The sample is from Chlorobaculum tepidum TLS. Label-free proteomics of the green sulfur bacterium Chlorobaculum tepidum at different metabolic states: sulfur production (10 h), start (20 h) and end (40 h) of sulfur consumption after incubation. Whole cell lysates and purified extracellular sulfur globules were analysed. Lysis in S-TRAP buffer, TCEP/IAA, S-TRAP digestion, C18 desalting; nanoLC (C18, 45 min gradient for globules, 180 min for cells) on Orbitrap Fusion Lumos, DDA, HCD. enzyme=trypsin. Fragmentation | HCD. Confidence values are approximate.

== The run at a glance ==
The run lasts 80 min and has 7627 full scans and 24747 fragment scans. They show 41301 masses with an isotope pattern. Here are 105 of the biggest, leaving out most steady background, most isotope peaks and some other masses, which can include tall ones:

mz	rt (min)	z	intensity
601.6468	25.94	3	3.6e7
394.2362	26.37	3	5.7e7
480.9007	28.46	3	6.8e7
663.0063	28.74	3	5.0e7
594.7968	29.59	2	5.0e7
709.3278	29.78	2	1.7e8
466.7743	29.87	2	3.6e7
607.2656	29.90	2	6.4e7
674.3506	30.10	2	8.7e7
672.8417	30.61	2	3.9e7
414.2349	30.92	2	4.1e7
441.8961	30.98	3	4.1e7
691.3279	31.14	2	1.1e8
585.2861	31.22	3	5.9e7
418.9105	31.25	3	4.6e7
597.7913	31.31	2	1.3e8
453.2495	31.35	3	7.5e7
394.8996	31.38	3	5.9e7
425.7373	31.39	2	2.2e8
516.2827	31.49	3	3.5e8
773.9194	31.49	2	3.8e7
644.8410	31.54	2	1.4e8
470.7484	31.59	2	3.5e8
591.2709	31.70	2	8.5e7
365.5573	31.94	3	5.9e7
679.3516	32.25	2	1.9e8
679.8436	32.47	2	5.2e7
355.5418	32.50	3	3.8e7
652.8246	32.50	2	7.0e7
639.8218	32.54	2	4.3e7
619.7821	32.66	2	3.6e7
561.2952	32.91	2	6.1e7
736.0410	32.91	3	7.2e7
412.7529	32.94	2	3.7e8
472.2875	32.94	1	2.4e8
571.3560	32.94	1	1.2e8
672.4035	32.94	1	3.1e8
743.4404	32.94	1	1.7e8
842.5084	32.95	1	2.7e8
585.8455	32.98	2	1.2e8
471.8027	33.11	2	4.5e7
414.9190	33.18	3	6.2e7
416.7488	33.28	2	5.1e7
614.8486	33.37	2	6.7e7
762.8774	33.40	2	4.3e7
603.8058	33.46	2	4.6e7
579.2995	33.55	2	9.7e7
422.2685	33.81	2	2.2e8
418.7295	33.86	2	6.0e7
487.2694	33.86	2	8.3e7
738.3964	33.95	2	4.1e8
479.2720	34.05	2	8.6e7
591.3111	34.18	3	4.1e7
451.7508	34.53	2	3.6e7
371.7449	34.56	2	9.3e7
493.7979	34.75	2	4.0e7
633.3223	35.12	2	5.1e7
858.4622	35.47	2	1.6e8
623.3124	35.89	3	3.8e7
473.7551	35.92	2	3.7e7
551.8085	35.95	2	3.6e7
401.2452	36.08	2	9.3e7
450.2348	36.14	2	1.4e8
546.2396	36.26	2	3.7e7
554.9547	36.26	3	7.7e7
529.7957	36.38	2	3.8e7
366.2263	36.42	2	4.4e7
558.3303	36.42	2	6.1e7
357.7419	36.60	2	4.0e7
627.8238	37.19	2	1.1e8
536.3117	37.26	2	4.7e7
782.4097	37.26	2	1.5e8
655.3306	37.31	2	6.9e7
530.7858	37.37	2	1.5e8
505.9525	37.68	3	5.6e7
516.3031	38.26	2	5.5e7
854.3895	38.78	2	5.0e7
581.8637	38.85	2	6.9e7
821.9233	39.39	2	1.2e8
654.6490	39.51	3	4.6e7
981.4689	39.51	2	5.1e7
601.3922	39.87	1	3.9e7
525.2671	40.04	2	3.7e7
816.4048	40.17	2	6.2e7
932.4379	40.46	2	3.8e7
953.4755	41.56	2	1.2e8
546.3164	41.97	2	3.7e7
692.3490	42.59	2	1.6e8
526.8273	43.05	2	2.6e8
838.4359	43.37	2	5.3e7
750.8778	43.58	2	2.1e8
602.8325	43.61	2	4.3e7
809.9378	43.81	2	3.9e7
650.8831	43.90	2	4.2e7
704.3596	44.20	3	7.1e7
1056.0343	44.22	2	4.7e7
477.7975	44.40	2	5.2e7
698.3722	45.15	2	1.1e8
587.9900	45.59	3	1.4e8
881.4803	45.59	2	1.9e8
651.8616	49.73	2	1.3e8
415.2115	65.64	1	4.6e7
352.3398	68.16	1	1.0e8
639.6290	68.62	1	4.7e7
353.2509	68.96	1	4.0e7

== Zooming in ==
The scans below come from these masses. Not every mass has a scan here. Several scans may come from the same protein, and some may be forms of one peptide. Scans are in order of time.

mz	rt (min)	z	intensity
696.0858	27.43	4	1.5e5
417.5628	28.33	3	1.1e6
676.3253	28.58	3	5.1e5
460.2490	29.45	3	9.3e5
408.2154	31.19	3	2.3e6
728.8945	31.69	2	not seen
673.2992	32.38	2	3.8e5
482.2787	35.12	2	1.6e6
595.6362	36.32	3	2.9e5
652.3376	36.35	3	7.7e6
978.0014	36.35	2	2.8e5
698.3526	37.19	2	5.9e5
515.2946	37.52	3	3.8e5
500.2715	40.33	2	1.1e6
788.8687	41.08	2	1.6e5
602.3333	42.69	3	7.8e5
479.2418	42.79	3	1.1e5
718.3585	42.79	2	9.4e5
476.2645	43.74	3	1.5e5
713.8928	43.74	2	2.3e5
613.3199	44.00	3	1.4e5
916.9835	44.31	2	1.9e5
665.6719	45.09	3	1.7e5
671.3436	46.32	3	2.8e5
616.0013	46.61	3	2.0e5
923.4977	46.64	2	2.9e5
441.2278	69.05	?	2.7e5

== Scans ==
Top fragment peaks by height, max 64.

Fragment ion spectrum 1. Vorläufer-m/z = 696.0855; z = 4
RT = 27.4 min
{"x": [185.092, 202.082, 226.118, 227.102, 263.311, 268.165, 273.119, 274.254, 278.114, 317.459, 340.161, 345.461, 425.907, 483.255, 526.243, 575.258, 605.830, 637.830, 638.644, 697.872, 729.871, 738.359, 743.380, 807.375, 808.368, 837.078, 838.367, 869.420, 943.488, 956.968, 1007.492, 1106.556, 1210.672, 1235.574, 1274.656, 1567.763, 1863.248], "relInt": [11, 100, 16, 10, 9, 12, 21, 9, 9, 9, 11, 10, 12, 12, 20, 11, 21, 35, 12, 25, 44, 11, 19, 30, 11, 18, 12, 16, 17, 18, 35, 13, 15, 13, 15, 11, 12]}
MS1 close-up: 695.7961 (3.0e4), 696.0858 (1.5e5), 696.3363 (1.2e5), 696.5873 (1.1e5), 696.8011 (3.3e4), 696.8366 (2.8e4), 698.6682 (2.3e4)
Candidate sequences:
1. SNAPEQKNPQNDPSPAVSLNDQM[Oxidation]KR (prob. 90%)
Ions assigned: 185.092 = internal PS, 202.082 = b2, 226.118 = internal PQ, 227.102 = internal PE, 268.165 = internal PAV, 273.119 = b3, 340.161 = internal NPQ, 483.255 = internal PEQK, 605.830 = y11-CH4SO^2, 637.830 = y11^2, 697.872 = y13-CH4SO^2, 729.871 = y13^2, 743.380 = y6-CH4SO, 807.375 = y6, 837.078 = y22^3, 869.420 = b8, 956.968 = y17^2, 1007.492 = y8, 1106.556 = y9, 1274.656 = y11

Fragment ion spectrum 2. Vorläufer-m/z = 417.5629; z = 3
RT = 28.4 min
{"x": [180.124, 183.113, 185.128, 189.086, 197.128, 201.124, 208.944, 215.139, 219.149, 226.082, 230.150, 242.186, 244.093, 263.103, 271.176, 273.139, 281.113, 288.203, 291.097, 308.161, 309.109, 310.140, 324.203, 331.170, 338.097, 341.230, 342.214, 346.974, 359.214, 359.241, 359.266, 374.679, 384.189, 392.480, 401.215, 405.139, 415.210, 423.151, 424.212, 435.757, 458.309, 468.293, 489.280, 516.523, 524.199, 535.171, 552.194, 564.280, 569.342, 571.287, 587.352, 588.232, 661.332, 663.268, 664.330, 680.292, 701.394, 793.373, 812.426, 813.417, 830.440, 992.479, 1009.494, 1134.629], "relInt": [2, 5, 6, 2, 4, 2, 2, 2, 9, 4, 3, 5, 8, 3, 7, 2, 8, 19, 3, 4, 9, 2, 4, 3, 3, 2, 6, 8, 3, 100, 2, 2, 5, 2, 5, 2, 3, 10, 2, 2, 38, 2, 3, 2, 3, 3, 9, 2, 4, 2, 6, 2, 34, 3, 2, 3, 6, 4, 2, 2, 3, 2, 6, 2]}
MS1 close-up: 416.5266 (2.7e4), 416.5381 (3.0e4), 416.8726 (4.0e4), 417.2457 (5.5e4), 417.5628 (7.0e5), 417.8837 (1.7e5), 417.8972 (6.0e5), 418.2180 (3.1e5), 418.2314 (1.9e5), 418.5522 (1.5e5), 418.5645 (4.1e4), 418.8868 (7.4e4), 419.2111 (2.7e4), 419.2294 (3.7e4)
Candidate sequences:
1. LSFVTVDSNLR (prob. 25%)
Ions assigned: 183.113 = b2-H2O, 201.124 = b2, 271.176 = y2-NH3, 288.203 = y2, 489.280 = y4

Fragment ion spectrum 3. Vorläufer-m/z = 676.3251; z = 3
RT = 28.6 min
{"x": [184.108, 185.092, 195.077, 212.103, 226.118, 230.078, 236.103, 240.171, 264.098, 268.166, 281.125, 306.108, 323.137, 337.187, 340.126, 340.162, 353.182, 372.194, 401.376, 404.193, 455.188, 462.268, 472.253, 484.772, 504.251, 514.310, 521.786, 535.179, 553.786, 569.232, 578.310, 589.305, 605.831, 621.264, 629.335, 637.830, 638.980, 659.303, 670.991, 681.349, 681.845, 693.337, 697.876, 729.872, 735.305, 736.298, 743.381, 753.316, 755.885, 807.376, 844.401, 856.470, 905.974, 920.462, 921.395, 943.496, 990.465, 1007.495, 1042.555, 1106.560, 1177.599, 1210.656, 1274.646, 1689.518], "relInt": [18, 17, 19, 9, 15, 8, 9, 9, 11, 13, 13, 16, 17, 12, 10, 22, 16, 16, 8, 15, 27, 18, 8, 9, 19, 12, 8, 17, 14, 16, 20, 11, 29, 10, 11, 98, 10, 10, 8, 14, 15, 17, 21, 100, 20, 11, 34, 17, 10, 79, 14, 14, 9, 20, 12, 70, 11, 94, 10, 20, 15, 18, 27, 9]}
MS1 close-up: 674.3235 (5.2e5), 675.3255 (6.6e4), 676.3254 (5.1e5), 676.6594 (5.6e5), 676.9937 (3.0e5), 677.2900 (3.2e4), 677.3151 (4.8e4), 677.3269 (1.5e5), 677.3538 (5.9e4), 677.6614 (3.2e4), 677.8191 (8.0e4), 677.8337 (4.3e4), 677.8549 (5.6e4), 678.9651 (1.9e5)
Compared with scan 1, this peptide measures about 754.36 Da lighter. Recurring here: that scan's y6, y8, y9, y11, y11^2 and y13^2.
Candidate sequences:
1. NPQNDPSPAVSLNDQM[Oxidation]KR (prob. 98%)
Ions assigned: 184.108 = a2, 185.092 = internal PS, 195.077 = b2-NH3, 212.103 = b2, 226.118 = internal PQ, 230.078 = internal ND, 268.166 = internal PAV, 323.137 = b3-NH3, 340.162 = b3, 353.182 = internal PSPA, 372.194 = y6-CH4SO^2, 404.193 = y6^2, 455.188 = internal PQND, 472.253 = y8-CH4SO^2, 504.251 = y8^2, 514.310 = y4-CH4SO, 521.786 = y9-CH4SO^2, 553.786 = y9^2, 569.232 = b5, 578.310 = y4, 589.305 = y10^2, 605.831 = y11-CH4SO^2, 629.335 = y5-CH4SO, 637.830 = y11^2, 681.349 = y12^2, 681.845 = y12^2 isotope, 693.337 = y5, 697.876 = y13-CH4SO^2, 729.872 = y13^2, 735.305 = b7-H2O, 743.381 = y6-CH4SO, 753.316 = b7, 807.376 = y6, 844.401 = y15^2, 920.462 = y7, 943.496 = y8-CH4SO, 990.465 = y8-NH3, 1007.495 = y8, 1106.560 = y9, 1177.599 = y10, 1210.656 = y11-CH4SO, 1274.646 = y11

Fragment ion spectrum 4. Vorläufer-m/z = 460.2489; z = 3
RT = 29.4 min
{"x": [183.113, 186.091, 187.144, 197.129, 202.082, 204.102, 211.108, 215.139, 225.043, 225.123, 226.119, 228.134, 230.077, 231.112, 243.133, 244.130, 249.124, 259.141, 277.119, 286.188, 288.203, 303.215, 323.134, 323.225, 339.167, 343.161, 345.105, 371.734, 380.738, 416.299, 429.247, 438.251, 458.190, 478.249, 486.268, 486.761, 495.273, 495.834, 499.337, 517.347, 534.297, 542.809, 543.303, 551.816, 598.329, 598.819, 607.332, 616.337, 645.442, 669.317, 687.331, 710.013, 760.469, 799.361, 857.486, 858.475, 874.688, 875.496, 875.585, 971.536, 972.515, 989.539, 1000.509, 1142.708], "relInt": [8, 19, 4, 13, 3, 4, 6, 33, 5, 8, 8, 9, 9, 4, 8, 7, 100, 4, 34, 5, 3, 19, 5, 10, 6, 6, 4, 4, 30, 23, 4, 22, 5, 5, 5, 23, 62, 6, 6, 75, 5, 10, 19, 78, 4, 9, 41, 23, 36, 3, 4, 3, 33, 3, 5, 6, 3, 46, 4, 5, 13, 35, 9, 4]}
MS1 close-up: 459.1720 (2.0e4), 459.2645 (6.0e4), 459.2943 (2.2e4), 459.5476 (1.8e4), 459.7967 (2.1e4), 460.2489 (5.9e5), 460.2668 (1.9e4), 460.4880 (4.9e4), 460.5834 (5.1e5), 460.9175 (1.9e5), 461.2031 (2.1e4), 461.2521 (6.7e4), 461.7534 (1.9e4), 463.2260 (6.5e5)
Candidate sequences:
1. FELNDDKTIKR (prob. 99%)
Ions assigned: 187.144 = internal TI-CO, 197.129 = internal TI-H2O, 202.082 = internal ND-CO, 215.139 = internal TI, 225.123 = internal EL-H2O, 228.134 = internal LN, 230.077 = internal ND, 243.133 = internal EL, 244.130 = internal DK, 249.124 = a2, 277.119 = b2, 286.188 = y2-NH3, 303.215 = y2, 323.225 = y5^2, 343.161 = internal LND, 345.105 = internal NDD, 371.734 = y6-H2O^2, 380.738 = y6^2, 416.299 = y3, 429.247 = y7-H2O^2, 438.251 = y7^2, 458.190 = internal LNDD, 486.268 = y8-H2O^2, 486.761 = y8-NH3^2, 495.273 = y8^2, 499.337 = y4-H2O, 517.347 = y4, 542.809 = y9-H2O^2, 543.303 = y9-NH3^2, 551.816 = y9^2, 607.332 = y10-H2O^2, 616.337 = y10^2, 645.442 = y5, 760.469 = y6, 857.486 = y7-H2O, 858.475 = y7-NH3, 875.496 = y7, 971.536 = y8-H2O, 972.515 = y8-NH3, 989.539 = y8

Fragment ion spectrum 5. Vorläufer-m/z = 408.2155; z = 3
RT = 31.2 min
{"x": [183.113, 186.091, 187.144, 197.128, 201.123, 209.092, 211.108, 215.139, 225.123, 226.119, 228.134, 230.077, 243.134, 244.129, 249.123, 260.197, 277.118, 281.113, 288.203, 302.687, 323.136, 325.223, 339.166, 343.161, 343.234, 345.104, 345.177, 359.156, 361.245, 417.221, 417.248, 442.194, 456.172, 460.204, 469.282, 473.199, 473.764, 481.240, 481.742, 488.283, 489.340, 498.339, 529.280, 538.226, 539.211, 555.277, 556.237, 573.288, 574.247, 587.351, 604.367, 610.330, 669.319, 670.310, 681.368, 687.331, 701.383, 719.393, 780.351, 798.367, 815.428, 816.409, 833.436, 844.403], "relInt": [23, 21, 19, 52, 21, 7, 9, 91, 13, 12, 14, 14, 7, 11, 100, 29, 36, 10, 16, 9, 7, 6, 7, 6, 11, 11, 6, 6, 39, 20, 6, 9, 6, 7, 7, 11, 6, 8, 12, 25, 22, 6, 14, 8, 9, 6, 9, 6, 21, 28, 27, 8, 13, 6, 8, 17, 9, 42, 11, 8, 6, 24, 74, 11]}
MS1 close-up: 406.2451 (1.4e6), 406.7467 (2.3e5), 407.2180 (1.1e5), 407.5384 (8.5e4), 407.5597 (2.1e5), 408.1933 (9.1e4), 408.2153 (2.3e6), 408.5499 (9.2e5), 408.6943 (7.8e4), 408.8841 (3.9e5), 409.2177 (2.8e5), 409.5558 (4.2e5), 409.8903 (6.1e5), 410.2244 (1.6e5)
Compared with scan 4, this peptide measures about 156.10 Da lighter. Shared peaks include that scan's b2. Moved by the same mass, divided by the ion's charge: that scan's y3 to 260.197 (y2 here), y4 to 361.245 (y3 here), y5 to 489.340 (y4 here), y6 to 604.367 (y5 here), y6^2 to 302.687 (y5^2 here).
Candidate sequences:
1. FELNDDKTIK (prob. 99%)
Ions assigned: 187.144 = internal TI-CO, 197.128 = internal TI-H2O, 215.139 = internal TI, 225.123 = internal EL-H2O, 228.134 = internal LN, 230.077 = internal ND, 243.134 = internal EL, 244.129 = internal DK, 249.123 = a2, 260.197 = y2, 277.118 = b2, 302.687 = y5^2, 343.161 = internal LND, 343.234 = y3-H2O, 345.104 = internal NDD, 345.177 = internal DKT, 359.156 = internal DDK, 361.245 = y3, 417.221 = y7^2, 460.204 = internal DDKT, 473.199 = internal NDDK, 473.764 = y8^2, 489.340 = y4, 529.280 = y9-H2O^2, 604.367 = y5, 701.383 = y6-H2O, 719.393 = y6, 815.428 = y7-H2O, 816.409 = y7-NH3, 833.436 = y7

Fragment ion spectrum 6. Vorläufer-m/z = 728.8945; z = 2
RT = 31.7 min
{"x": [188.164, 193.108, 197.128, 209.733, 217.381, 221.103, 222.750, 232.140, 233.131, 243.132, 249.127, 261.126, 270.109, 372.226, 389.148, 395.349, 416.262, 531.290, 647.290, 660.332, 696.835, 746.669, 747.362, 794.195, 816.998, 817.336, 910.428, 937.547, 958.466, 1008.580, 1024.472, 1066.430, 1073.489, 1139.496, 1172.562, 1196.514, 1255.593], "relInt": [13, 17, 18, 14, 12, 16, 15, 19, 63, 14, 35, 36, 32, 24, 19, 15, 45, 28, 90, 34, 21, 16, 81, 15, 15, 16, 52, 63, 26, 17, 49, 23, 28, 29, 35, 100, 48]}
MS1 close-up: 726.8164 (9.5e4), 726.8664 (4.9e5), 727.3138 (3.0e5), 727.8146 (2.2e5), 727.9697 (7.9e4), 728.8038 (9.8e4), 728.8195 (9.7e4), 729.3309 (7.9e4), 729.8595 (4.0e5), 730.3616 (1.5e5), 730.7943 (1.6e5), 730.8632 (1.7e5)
Candidate sequences:
1. ISM[Oxidation]TAPVLQQPQK (prob. 90%)
Ions assigned: 372.226 = y3, 937.547 = y8, 1008.580 = y9
Likely co-fragmented peptide: YPGDNYSEDLQR (2+, m/z 728.82): 416.262 = y3, 531.290 = y4, 660.332 = y5, 747.362 = y6, 910.428 = y7, 1024.472 = y8, 1139.496 = y9, 1196.514 = y10

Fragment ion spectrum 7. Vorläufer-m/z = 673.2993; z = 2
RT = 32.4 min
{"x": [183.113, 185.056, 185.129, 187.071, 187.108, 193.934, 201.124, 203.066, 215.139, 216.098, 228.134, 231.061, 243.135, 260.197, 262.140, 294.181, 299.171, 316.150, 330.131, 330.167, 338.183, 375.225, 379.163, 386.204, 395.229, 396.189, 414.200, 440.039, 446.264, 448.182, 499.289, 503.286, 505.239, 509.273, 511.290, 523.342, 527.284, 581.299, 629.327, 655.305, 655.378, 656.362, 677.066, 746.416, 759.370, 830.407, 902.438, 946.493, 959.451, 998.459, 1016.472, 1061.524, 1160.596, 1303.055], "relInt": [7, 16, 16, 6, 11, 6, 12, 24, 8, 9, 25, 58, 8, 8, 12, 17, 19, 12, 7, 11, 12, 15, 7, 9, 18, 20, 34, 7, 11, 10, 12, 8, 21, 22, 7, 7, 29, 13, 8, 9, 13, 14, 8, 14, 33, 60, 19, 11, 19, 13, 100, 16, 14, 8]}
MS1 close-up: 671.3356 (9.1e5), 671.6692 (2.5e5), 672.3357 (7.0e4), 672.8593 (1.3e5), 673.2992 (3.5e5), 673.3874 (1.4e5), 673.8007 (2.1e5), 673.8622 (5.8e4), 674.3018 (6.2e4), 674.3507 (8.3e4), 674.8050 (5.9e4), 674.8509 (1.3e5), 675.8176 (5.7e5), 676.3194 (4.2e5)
Candidate sequences:
1. DDVGEASYNTFK (prob. 99%)
Ions assigned: 187.071 = internal GE, 203.066 = a2, 216.098 = internal NT, 231.061 = b2, 294.181 = y2, 330.131 = b3, 379.163 = internal YNT, 395.229 = y3, 509.273 = y4, 655.305 = y5-NH3, 759.370 = y6, 830.407 = y7, 959.451 = y8, 998.459 = y9-H2O, 1016.472 = y9

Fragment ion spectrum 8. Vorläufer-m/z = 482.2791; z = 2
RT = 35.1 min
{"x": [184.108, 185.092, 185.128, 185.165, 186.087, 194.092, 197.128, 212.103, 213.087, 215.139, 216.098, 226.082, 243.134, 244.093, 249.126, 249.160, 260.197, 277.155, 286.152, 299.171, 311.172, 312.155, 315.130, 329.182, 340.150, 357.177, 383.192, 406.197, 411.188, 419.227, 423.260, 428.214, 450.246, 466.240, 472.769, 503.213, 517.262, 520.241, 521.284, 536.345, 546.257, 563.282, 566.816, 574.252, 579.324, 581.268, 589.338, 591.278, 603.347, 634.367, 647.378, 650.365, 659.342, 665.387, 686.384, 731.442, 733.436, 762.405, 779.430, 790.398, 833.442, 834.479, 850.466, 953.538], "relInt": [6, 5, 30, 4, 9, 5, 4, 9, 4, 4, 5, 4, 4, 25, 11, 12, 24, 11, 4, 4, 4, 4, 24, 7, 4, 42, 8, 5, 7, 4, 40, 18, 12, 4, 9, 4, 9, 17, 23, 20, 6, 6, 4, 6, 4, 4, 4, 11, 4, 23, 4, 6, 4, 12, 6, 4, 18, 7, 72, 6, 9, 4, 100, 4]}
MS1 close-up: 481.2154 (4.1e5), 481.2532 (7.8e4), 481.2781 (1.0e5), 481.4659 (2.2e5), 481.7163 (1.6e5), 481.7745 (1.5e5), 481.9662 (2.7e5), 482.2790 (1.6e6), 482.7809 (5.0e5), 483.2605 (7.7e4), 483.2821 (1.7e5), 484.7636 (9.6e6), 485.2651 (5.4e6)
Candidate sequences:
1. IANELYLK (prob. 99%)
Ions assigned: 185.128 = b2, 186.087 = internal AN, 215.139 = internal EL-CO, 216.098 = internal NE-CO, 226.082 = internal NE-H2O, 243.134 = internal EL, 244.093 = internal NE, 249.160 = internal LY-CO, 260.197 = y2, 277.155 = internal LY, 299.171 = b3, 315.130 = internal ANE, 357.177 = internal NEL, 406.197 = internal ELY, 411.188 = b4-NH3, 423.260 = y3, 428.214 = b4, 520.241 = internal NELY, 536.345 = y4, 647.378 = y5-H2O, 665.387 = y5, 762.405 = y6-NH3, 779.430 = y6, 833.442 = y7-NH3, 850.466 = y7
Likely co-fragmented peptide: QTVLAFQR (2+, m/z 481.77): 329.182 = b3, 450.246 = y3, 521.284 = y4, 634.367 = y5, 733.436 = y6, 834.479 = y7

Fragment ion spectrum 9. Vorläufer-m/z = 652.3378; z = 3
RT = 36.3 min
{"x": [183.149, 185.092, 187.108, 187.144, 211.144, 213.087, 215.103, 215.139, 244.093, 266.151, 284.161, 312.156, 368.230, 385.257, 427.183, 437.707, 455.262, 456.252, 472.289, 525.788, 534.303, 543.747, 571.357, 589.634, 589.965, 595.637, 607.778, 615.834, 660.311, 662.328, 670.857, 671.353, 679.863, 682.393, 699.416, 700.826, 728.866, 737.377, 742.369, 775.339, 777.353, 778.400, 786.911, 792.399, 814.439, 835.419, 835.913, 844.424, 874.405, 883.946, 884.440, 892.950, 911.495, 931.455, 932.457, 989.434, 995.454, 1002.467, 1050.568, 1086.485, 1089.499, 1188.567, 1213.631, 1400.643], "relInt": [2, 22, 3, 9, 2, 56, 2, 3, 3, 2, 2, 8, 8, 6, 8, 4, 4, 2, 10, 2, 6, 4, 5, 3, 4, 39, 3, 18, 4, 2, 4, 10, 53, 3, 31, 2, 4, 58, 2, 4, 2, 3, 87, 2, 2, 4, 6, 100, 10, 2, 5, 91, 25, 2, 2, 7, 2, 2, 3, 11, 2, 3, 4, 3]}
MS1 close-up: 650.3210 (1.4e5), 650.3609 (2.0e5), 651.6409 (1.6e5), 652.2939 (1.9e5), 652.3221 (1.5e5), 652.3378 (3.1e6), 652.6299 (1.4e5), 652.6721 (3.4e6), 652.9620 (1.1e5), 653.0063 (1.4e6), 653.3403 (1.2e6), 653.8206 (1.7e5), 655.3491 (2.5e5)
Candidate sequences:
1. AVPDVDQYRPDQVSPIR (prob. 99%)
Ions assigned: 183.149 = internal PI-CO, 185.092 = internal SP, 187.108 = internal VS, 211.144 = internal PI, 213.087 = internal PD, 215.103 = internal DV, 244.093 = internal DQ, 266.151 = internal VSP-H2O, 284.161 = internal VSP, 312.156 = internal VPD, 368.230 = y3-NH3, 385.257 = y3, 427.183 = internal PDVD, 455.262 = y4-NH3, 456.252 = y8^2, 472.289 = y4, 525.788 = y9-NH3^2, 534.303 = y9^2, 571.357 = y5, 595.637 = y15^3, 615.834 = y10^2, 670.857 = y11-H2O^2, 671.353 = y11-NH3^2, 679.863 = y11^2, 682.393 = y6-NH3, 699.416 = y6, 728.866 = y12-NH3^2, 737.377 = y12^2, 742.369 = b13^2, 778.400 = y13-NH3^2, 786.911 = y13^2, 814.439 = y7, 835.419 = y14-H2O^2, 835.913 = y14-NH3^2, 844.424 = y14^2, 883.946 = y15-H2O^2, 884.440 = y15-NH3^2, 892.950 = y15^2, 911.495 = y8, 1050.568 = y9-NH3, 1213.631 = y10-NH3

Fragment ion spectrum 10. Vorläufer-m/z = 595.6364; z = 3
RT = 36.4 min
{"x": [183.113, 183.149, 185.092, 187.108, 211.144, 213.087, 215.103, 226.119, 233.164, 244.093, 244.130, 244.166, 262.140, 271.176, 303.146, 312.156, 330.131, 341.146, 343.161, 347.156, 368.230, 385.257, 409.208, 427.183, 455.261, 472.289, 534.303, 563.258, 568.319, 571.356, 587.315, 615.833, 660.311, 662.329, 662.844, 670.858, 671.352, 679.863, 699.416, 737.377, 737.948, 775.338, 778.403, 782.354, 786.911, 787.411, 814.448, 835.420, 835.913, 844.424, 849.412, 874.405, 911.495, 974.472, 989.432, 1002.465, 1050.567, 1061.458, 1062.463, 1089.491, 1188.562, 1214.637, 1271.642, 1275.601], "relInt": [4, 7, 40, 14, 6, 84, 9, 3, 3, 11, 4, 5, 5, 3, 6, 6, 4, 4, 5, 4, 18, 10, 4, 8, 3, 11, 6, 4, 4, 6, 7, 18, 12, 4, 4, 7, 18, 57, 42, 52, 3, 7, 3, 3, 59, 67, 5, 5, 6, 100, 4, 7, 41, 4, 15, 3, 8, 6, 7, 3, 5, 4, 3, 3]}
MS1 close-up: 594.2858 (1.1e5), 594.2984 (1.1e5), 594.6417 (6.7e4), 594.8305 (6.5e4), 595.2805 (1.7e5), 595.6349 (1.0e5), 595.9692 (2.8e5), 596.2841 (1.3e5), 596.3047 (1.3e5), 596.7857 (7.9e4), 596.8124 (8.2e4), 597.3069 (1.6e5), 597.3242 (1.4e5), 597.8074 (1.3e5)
Against scan 9, this peptide measures about 170.10 Da lighter. The two peak together, so the shorter may have broken off the longer in the ion source. Shared peaks include scan 9's y7, y8, y9^2, y10^2, y11^2, y12^2, y13^2 and y14^2.
Candidate sequences:
1. PDVDQYRPDQVSPIR (prob. 99%)
Ions assigned: 183.149 = internal PI-CO, 185.092 = a2, 187.108 = internal VS, 211.144 = internal PI, 213.087 = b2, 215.103 = internal DV, 244.093 = internal DQ, 271.176 = y2-NH3, 312.156 = b3, 330.131 = internal DVD, 341.146 = internal PDQ, 343.161 = internal VDQ, 368.230 = y3-NH3, 385.257 = y3, 427.183 = b4, 455.261 = y4-NH3, 472.289 = y4, 534.303 = y9^2, 563.258 = internal DQYR, 571.356 = y5, 615.833 = y10^2, 670.858 = y11-H2O^2, 671.352 = y11-NH3^2, 679.863 = y11^2, 699.416 = y6, 737.377 = y12^2, 778.403 = y13-NH3^2, 786.911 = y13^2, 787.411 = y13^2 isotope, 814.448 = y7, 835.420 = y14-H2O^2, 835.913 = y14-NH3^2, 844.424 = y14^2, 874.405 = b7, 911.495 = y8, 1050.567 = y9-NH3

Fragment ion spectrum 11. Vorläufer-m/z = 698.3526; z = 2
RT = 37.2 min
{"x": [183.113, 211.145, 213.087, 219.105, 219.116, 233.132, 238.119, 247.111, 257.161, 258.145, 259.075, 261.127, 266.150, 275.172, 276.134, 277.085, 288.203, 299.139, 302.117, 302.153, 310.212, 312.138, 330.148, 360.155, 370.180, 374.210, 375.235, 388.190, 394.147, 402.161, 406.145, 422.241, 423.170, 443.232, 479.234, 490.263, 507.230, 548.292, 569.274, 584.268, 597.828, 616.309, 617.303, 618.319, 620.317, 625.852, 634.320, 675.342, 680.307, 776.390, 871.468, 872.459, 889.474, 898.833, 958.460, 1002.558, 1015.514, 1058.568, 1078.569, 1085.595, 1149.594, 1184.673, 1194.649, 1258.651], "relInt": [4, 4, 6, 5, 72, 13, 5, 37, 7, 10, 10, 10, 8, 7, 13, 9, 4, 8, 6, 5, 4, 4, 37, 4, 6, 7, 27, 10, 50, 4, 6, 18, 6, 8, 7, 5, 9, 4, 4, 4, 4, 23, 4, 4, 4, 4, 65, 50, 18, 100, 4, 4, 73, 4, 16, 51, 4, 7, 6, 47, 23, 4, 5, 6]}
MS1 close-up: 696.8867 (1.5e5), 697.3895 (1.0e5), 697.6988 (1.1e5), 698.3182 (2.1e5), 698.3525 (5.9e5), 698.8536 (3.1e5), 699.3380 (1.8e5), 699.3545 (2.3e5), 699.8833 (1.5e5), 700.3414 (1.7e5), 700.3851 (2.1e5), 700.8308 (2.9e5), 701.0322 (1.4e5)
Candidate sequences:
1. M[Oxidation]VM[Oxidation]LLTGQDSIR (prob. 99%)
Ions assigned: 183.113 = b2-CH4SO, 219.116 = a2, 233.132 = internal M[Oxidation]L-CO, 247.111 = b2, 261.127 = internal M[Oxidation]L, 288.203 = y2, 330.148 = b3-CH4SO, 374.210 = internal M[Oxidation]LL, 375.235 = y3, 394.147 = b3, 402.161 = internal TGQD, 443.232 = b4-CH4SO, 479.234 = a4, 490.263 = y4, 507.230 = b4, 618.319 = y5, 620.317 = b5, 675.342 = y6, 776.390 = y7, 871.468 = y8-H2O, 889.474 = y8, 1002.558 = y9, 1085.595 = y10-CH4SO, 1149.594 = y10

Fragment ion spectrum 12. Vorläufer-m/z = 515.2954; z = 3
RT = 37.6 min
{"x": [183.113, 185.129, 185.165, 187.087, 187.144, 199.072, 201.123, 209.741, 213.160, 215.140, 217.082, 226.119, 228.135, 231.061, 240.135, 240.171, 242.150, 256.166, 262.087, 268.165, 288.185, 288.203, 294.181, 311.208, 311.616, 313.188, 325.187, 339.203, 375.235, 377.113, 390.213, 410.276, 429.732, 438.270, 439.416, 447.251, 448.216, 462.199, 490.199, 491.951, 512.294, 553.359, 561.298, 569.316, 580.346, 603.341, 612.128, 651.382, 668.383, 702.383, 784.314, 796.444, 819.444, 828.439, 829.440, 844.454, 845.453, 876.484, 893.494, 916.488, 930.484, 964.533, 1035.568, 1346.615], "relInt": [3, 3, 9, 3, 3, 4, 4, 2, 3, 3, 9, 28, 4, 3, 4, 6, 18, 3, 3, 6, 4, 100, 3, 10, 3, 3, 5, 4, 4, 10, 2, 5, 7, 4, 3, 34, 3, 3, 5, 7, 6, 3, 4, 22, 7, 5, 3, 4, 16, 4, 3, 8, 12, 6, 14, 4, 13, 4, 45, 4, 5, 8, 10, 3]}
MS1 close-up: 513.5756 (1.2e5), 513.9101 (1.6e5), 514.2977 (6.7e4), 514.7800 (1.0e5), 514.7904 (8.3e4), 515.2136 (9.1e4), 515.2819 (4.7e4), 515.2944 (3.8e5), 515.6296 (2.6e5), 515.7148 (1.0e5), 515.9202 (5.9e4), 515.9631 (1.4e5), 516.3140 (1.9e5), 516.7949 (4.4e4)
Candidate sequences:
1. APGIGLAAPQVGHSLR (prob. 99%)
Ions assigned: 183.113 = internal SL-H2O, 185.129 = internal LA, 201.123 = internal SL, 226.119 = b3, 228.135 = internal QV, 240.135 = internal AAP, 242.150 = internal GLA, 256.166 = internal LAA, 268.165 = internal PGI, 288.203 = y2, 311.208 = a4, 313.188 = internal GLAA, 325.187 = internal PQV, 339.203 = b4, 375.235 = y3, 390.213 = y7-NH3^2, 438.270 = internal PGIGL, 447.251 = y8^2, 512.294 = y4, 569.316 = y5, 580.346 = b7, 603.341 = y12^2, 651.382 = b8, 668.383 = y6, 796.444 = y7, 893.494 = y8, 964.533 = y9, 1035.568 = y10

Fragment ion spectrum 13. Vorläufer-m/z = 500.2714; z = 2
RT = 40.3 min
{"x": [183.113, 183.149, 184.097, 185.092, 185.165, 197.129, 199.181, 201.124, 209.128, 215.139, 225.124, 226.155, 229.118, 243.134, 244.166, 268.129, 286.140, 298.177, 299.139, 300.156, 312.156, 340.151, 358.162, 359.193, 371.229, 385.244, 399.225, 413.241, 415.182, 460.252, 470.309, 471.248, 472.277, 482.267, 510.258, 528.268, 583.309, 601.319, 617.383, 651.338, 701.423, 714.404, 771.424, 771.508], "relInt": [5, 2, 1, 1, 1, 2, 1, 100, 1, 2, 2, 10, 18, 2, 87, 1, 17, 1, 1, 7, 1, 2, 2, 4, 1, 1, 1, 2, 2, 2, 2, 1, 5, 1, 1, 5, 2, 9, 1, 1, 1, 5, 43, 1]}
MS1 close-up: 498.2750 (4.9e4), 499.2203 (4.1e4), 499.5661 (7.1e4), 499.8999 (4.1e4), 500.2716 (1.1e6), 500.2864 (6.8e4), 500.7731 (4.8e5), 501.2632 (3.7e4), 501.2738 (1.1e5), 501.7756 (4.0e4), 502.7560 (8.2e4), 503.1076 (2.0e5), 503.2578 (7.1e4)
Candidate sequences:
1. DLGLELDPK (prob. 99%)
Ions assigned: 201.124 = a2, 215.139 = internal LE-CO, 225.124 = internal LE-H2O, 226.155 = y2-H2O, 229.118 = b2, 243.134 = internal LE, 244.166 = y2, 268.129 = b3-H2O, 286.140 = b3, 300.156 = internal GLE, 340.151 = internal ELD-H2O, 358.162 = internal ELD, 359.193 = y3, 371.229 = a4, 399.225 = b4, 413.241 = internal LGLE, 471.248 = internal LELD, 472.277 = y4, 510.258 = b5-H2O, 528.268 = b5, 583.309 = y5-H2O, 601.319 = y5, 714.404 = y6, 771.424 = y7

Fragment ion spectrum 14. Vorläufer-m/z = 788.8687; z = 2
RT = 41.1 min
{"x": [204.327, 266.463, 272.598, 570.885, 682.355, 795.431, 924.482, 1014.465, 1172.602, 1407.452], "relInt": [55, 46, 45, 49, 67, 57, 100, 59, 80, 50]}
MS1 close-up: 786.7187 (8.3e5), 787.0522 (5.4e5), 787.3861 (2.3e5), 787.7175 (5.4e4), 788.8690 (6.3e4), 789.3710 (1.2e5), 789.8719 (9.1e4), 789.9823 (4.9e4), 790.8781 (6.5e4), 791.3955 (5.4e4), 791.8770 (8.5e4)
Candidate sequences:
1. GEAM[Oxidation]TFELTSTAFR (prob. 90%)
Ions assigned: 682.355 = y6, 795.431 = y7, 924.482 = y8, 1172.602 = y10

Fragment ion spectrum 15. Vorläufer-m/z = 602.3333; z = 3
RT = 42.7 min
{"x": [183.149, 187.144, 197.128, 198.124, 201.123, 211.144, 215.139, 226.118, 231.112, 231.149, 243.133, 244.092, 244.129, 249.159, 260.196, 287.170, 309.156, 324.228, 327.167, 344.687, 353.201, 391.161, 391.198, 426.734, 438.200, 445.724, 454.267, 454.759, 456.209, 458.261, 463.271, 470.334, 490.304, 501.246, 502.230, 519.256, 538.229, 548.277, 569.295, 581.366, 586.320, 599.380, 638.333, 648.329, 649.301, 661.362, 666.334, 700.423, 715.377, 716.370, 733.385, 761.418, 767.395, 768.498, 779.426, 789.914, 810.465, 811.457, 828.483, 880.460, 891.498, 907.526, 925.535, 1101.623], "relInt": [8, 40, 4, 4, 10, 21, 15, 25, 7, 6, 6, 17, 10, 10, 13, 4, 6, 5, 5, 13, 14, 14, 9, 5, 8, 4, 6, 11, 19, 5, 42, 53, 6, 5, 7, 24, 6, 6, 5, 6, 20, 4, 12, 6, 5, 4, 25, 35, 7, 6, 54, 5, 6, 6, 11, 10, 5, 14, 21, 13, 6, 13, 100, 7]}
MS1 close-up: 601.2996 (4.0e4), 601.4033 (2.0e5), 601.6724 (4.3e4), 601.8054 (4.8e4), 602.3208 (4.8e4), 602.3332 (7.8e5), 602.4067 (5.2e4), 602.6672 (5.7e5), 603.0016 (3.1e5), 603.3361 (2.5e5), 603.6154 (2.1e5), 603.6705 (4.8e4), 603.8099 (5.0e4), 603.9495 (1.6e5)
Candidate sequences:
1. TIKDQFFPQTEPLIK (prob. 99%)
Ions assigned: 183.149 = internal PL-CO, 187.144 = y3^2, 197.128 = b2-H2O, 198.124 = internal PQ-CO, 211.144 = internal PL, 215.139 = b2, 226.118 = internal PQ, 244.092 = internal DQ, 244.129 = internal KD, 260.196 = y2, 309.156 = internal PQT-H2O, 324.228 = internal PLI, 327.167 = internal PQT, 391.161 = internal DQF, 454.267 = y8-H2O^2, 454.759 = y8-NH3^2, 456.209 = internal PQTE, 458.261 = b4, 463.271 = y8^2, 470.334 = y4, 519.256 = internal KDQF, 538.229 = internal DQFF, 569.295 = b5-NH3, 581.366 = y5-H2O, 586.320 = b5, 599.380 = y5, 700.423 = y6, 715.377 = b6-H2O, 733.385 = b6, 810.465 = y7-H2O, 811.457 = y7-NH3, 828.483 = y7, 880.460 = b7, 907.526 = y8-H2O, 925.535 = y8

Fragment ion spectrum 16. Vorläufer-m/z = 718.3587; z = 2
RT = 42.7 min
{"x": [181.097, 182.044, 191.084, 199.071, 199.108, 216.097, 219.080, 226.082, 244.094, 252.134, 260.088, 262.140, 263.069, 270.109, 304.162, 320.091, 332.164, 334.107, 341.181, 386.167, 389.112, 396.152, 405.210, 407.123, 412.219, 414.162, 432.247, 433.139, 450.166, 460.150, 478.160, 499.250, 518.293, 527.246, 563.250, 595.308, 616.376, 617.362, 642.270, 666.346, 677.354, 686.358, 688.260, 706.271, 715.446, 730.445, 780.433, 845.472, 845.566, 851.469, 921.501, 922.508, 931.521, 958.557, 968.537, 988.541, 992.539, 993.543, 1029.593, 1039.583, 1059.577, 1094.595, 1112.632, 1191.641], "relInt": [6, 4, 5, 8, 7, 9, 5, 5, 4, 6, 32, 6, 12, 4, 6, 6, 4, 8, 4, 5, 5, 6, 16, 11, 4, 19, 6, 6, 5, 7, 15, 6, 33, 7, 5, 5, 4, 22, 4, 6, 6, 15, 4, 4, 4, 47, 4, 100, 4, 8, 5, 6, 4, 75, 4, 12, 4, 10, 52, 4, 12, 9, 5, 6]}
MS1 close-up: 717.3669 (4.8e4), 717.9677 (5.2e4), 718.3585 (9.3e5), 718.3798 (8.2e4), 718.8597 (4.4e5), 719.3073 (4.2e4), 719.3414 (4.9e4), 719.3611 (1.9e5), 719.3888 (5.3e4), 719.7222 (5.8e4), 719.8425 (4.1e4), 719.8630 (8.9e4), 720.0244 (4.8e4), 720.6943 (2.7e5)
Candidate sequences:
1. SGDM[Oxidation]ALDLVLTER (prob. 99%)
Ions assigned: 191.084 = internal M[Oxidation]A-CO, 219.080 = internal M[Oxidation]A, 260.088 = b3, 263.069 = internal DM[Oxidation], 304.162 = y2, 320.091 = internal GDM[Oxidation], 332.164 = internal M[Oxidation]AL, 334.107 = internal DM[Oxidation]A, 389.112 = b4-H2O, 405.210 = y3, 407.123 = b4, 414.162 = b5-CH4SO, 450.166 = a5, 460.150 = b5-H2O, 478.160 = b5, 518.293 = y4, 527.246 = b6-CH4SO, 617.362 = y5, 642.270 = b7-CH4SO, 686.358 = precursor-CH4SO^2, 688.260 = b7-H2O, 706.271 = b7, 730.445 = y6, 845.472 = y7, 958.557 = y8, 1029.593 = y9, 1112.632 = y10-CH4SO

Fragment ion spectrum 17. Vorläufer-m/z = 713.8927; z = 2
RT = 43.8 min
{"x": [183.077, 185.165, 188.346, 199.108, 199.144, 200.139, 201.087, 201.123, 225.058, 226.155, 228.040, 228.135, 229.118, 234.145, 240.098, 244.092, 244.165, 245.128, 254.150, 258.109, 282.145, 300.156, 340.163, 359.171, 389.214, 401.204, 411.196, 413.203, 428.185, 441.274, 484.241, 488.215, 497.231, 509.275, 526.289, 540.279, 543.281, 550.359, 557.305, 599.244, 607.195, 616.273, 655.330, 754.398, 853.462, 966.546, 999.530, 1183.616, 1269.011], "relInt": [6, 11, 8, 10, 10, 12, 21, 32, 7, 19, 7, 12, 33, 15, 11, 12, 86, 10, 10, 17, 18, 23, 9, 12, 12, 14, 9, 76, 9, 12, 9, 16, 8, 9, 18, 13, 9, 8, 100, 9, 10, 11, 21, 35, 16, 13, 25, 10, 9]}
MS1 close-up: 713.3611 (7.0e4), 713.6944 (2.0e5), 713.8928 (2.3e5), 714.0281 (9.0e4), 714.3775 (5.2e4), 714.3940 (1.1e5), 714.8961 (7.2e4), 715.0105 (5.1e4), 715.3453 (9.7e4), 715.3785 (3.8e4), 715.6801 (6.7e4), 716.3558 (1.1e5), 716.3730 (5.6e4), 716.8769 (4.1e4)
Candidate sequences:
1. DIAKDLGLELDPK (prob. 90%)
Ions assigned: 201.123 = a2, 226.155 = y2-H2O, 229.118 = b2, 244.165 = y2, 282.145 = b3-H2O, 300.156 = b3, 526.289 = b10-NH3^2, 543.281 = b5, 754.398 = y7-NH3, 999.530 = y9, 1183.616 = b11

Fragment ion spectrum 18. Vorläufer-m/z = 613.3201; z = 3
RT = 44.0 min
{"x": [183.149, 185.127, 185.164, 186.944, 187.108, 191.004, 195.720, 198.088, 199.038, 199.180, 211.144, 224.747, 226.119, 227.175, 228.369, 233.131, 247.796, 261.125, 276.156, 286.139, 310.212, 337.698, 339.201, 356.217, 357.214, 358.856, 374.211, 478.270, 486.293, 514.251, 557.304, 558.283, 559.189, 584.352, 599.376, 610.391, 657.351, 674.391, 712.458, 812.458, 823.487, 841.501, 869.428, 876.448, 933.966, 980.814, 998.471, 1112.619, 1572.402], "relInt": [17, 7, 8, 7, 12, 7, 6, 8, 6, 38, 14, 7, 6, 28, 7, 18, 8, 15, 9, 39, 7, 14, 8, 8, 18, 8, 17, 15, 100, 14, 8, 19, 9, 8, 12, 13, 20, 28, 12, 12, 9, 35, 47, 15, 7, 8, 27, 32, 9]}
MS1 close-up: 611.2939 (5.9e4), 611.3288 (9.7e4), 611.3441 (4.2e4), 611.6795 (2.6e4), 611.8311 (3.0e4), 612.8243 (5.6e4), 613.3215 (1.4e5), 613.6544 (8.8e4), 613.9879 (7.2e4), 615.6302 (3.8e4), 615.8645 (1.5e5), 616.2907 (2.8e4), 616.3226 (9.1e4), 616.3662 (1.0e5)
Candidate sequences:
1. M[Oxidation]ILPINTYSDPVLAM[Oxidation]K (prob. 90%)
Ions assigned: 233.131 = a2, 261.125 = b2, 310.212 = b3-CH4SO, 337.698 = y6^2, 374.211 = b3, 478.270 = y4, 584.352 = b5, 610.391 = y6-CH4SO, 674.391 = y6, 876.448 = y8

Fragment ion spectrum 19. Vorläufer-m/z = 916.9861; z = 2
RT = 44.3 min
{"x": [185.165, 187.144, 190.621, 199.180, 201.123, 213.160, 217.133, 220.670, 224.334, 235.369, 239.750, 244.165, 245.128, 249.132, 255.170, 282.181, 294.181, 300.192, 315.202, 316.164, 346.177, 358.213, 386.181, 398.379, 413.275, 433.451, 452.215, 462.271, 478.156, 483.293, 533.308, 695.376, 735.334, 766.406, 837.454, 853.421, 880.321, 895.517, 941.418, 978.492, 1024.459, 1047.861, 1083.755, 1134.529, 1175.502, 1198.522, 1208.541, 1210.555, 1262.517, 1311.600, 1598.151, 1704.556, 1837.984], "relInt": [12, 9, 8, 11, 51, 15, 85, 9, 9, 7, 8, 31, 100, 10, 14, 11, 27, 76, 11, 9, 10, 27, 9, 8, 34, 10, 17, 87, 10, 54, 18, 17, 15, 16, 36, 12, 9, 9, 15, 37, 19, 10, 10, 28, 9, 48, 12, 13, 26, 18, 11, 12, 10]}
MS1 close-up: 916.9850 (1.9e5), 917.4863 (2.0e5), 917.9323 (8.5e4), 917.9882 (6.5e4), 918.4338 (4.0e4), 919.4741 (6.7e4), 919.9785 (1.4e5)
Candidate sequences:
1. SLVLIVDDPDAPDPAAPK (prob. 99%)
Ions assigned: 201.123 = b2, 244.165 = y2, 282.181 = b3-H2O, 300.192 = b3, 315.202 = y3, 413.275 = b4, 452.215 = internal PDPAA, 483.293 = y5, 695.376 = y7, 766.406 = y8, 978.492 = y10, 1208.541 = y12

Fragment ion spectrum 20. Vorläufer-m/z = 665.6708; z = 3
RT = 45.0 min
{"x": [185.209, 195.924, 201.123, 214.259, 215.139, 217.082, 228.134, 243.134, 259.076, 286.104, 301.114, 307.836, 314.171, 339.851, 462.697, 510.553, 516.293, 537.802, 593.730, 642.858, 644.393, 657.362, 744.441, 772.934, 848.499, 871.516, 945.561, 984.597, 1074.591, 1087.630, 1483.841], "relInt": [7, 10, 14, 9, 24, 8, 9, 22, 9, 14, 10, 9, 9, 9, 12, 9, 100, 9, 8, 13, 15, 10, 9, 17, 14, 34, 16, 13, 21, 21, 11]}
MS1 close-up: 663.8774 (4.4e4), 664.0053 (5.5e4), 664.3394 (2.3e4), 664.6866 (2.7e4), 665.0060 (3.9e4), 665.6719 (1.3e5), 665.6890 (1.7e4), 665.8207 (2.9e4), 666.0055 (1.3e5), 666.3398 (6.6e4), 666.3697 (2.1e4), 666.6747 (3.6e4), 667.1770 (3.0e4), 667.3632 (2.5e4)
Candidate sequences:
1. DSTM[Oxidation]FLGNEINLKPPFR (prob. 90%)
Ions assigned: 215.139 = internal EI-CO, 228.134 = internal IN, 243.134 = internal EI, 286.104 = b3-H2O, 301.114 = internal GNE, 516.293 = y4, 642.858 = y11^2, 644.393 = y5, 772.934 = y13^2, 871.516 = y7, 984.597 = y8

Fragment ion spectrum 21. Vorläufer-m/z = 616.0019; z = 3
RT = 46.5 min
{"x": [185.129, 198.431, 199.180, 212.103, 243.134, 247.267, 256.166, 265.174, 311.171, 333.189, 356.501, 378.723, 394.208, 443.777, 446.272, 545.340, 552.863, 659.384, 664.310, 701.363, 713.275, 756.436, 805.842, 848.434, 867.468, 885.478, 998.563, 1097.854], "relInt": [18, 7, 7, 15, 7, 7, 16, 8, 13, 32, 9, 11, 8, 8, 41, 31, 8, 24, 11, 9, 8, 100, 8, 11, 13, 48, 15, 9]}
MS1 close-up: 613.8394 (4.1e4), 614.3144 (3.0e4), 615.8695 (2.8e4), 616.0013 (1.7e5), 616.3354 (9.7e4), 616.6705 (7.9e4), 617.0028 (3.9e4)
Candidate sequences:
1. AIALAM[Oxidation]NFIEPNVISAR (prob. 99%)
Ions assigned: 185.129 = b2, 212.103 = internal PN, 243.134 = internal IE, 256.166 = b3, 311.171 = internal PNV, 333.189 = y3, 378.723 = y7^2, 446.272 = y4, 545.340 = y5, 659.384 = y6, 701.363 = b7, 756.436 = y7, 848.434 = b8, 867.468 = y8-H2O, 885.478 = y8, 998.563 = y9

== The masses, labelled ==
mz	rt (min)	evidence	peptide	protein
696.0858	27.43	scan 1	SNAPEQKNPQNDPSPAVSLNDQM[Oxidation]KR	lysS
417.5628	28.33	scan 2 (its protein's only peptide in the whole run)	LSFVTVDSNLR (only a guess)	A2M of Bos taurus, a contaminant, if the peptide is right (rests on one peptide)
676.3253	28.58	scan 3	NPQNDPSPAVSLNDQM[Oxidation]KR	lysS
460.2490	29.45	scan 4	FELNDDKTIKR	Zeta-carotene desaturase (Q8KCK1)
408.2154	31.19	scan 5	FELNDDKTIK	Zeta-carotene desaturase (Q8KCK1)
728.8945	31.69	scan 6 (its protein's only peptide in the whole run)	ISM[Oxidation]TAPVLQQPQK	Lipoprotein, putative (Q8KDD5) (rests on one peptide)
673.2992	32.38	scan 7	DDVGEASYNTFK	lysS
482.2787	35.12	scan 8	IANELYLK	lysS
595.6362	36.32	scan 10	PDVDQYRPDQVSPIR	Zeta-carotene desaturase (Q8KCK1)
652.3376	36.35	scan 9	AVPDVDQYRPDQVSPIR	Zeta-carotene desaturase (Q8KCK1)
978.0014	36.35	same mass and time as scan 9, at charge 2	AVPDVDQYRPDQVSPIR	Zeta-carotene desaturase (Q8KCK1)
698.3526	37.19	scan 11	M[Oxidation]VM[Oxidation]LLTGQDSIR	lysS
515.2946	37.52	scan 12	APGIGLAAPQVGHSLR	def
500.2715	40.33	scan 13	DLGLELDPK	lysS
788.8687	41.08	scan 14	GEAM[Oxidation]TFELTSTAFR	YbhB/YbcL family Raf kinase inhibitor-like protein (Q8KET2)
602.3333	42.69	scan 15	TIKDQFFPQTEPLIK	hydB-2
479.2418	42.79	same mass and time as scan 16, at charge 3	SGDM[Oxidation]ALDLVLTER	hydB-2
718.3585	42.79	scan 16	SGDM[Oxidation]ALDLVLTER	hydB-2
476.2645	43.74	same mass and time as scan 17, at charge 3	DIAKDLGLELDPK	lysS
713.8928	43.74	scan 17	DIAKDLGLELDPK	lysS
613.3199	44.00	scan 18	M[Oxidation]ILPINTYSDPVLAM[Oxidation]K	def
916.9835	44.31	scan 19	SLVLIVDDPDAPDPAAPK	YbhB/YbcL family Raf kinase inhibitor-like protein (Q8KET2)
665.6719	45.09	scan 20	DSTM[Oxidation]FLGNEINLKPPFR	lysS
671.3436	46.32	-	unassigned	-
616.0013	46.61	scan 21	AIALAM[Oxidation]NFIEPNVISAR	Zeta-carotene desaturase (Q8KCK1)
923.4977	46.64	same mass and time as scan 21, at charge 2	AIALAM[Oxidation]NFIEPNVISAR	Zeta-carotene desaturase (Q8KCK1)
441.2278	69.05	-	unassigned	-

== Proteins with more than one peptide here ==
- Scans 1, 3, 7, 8, 11, 13, 17 and 20: 8 peptides of Lysine--tRNA ligase (lysS, Q8KCM7). These scans cover residues 2-26, 101-112, 247-254, 318-334, 360-372 and 489-500 of its 511 residues.
- Scans 4, 5, 9, 10 and 21: 5 peptides of Zeta-carotene desaturase (CT1414, Q8KCK1). These scans cover residues 168-184, 237-247 and 400-416 of its 453 residues.
- Scans 12 and 18: 2 peptides of Peptide deformylase (def, Q8KCG7). These scans cover residues 1-16 and 41-56 of its 187 residues.
- Scans 14 and 19: 2 peptides of YbhB/YbcL family Raf kinase inhibitor-like protein (CT0600, Q8KET2). These scans cover residues 30-43 and 74-91 of its 191 residues.
- Scans 15 and 16: 2 peptides of Hydrogenase/sulfur reductase, beta subunit (hydB-2, Q8KD08). These scans cover residues 42-69 of its 337 residues.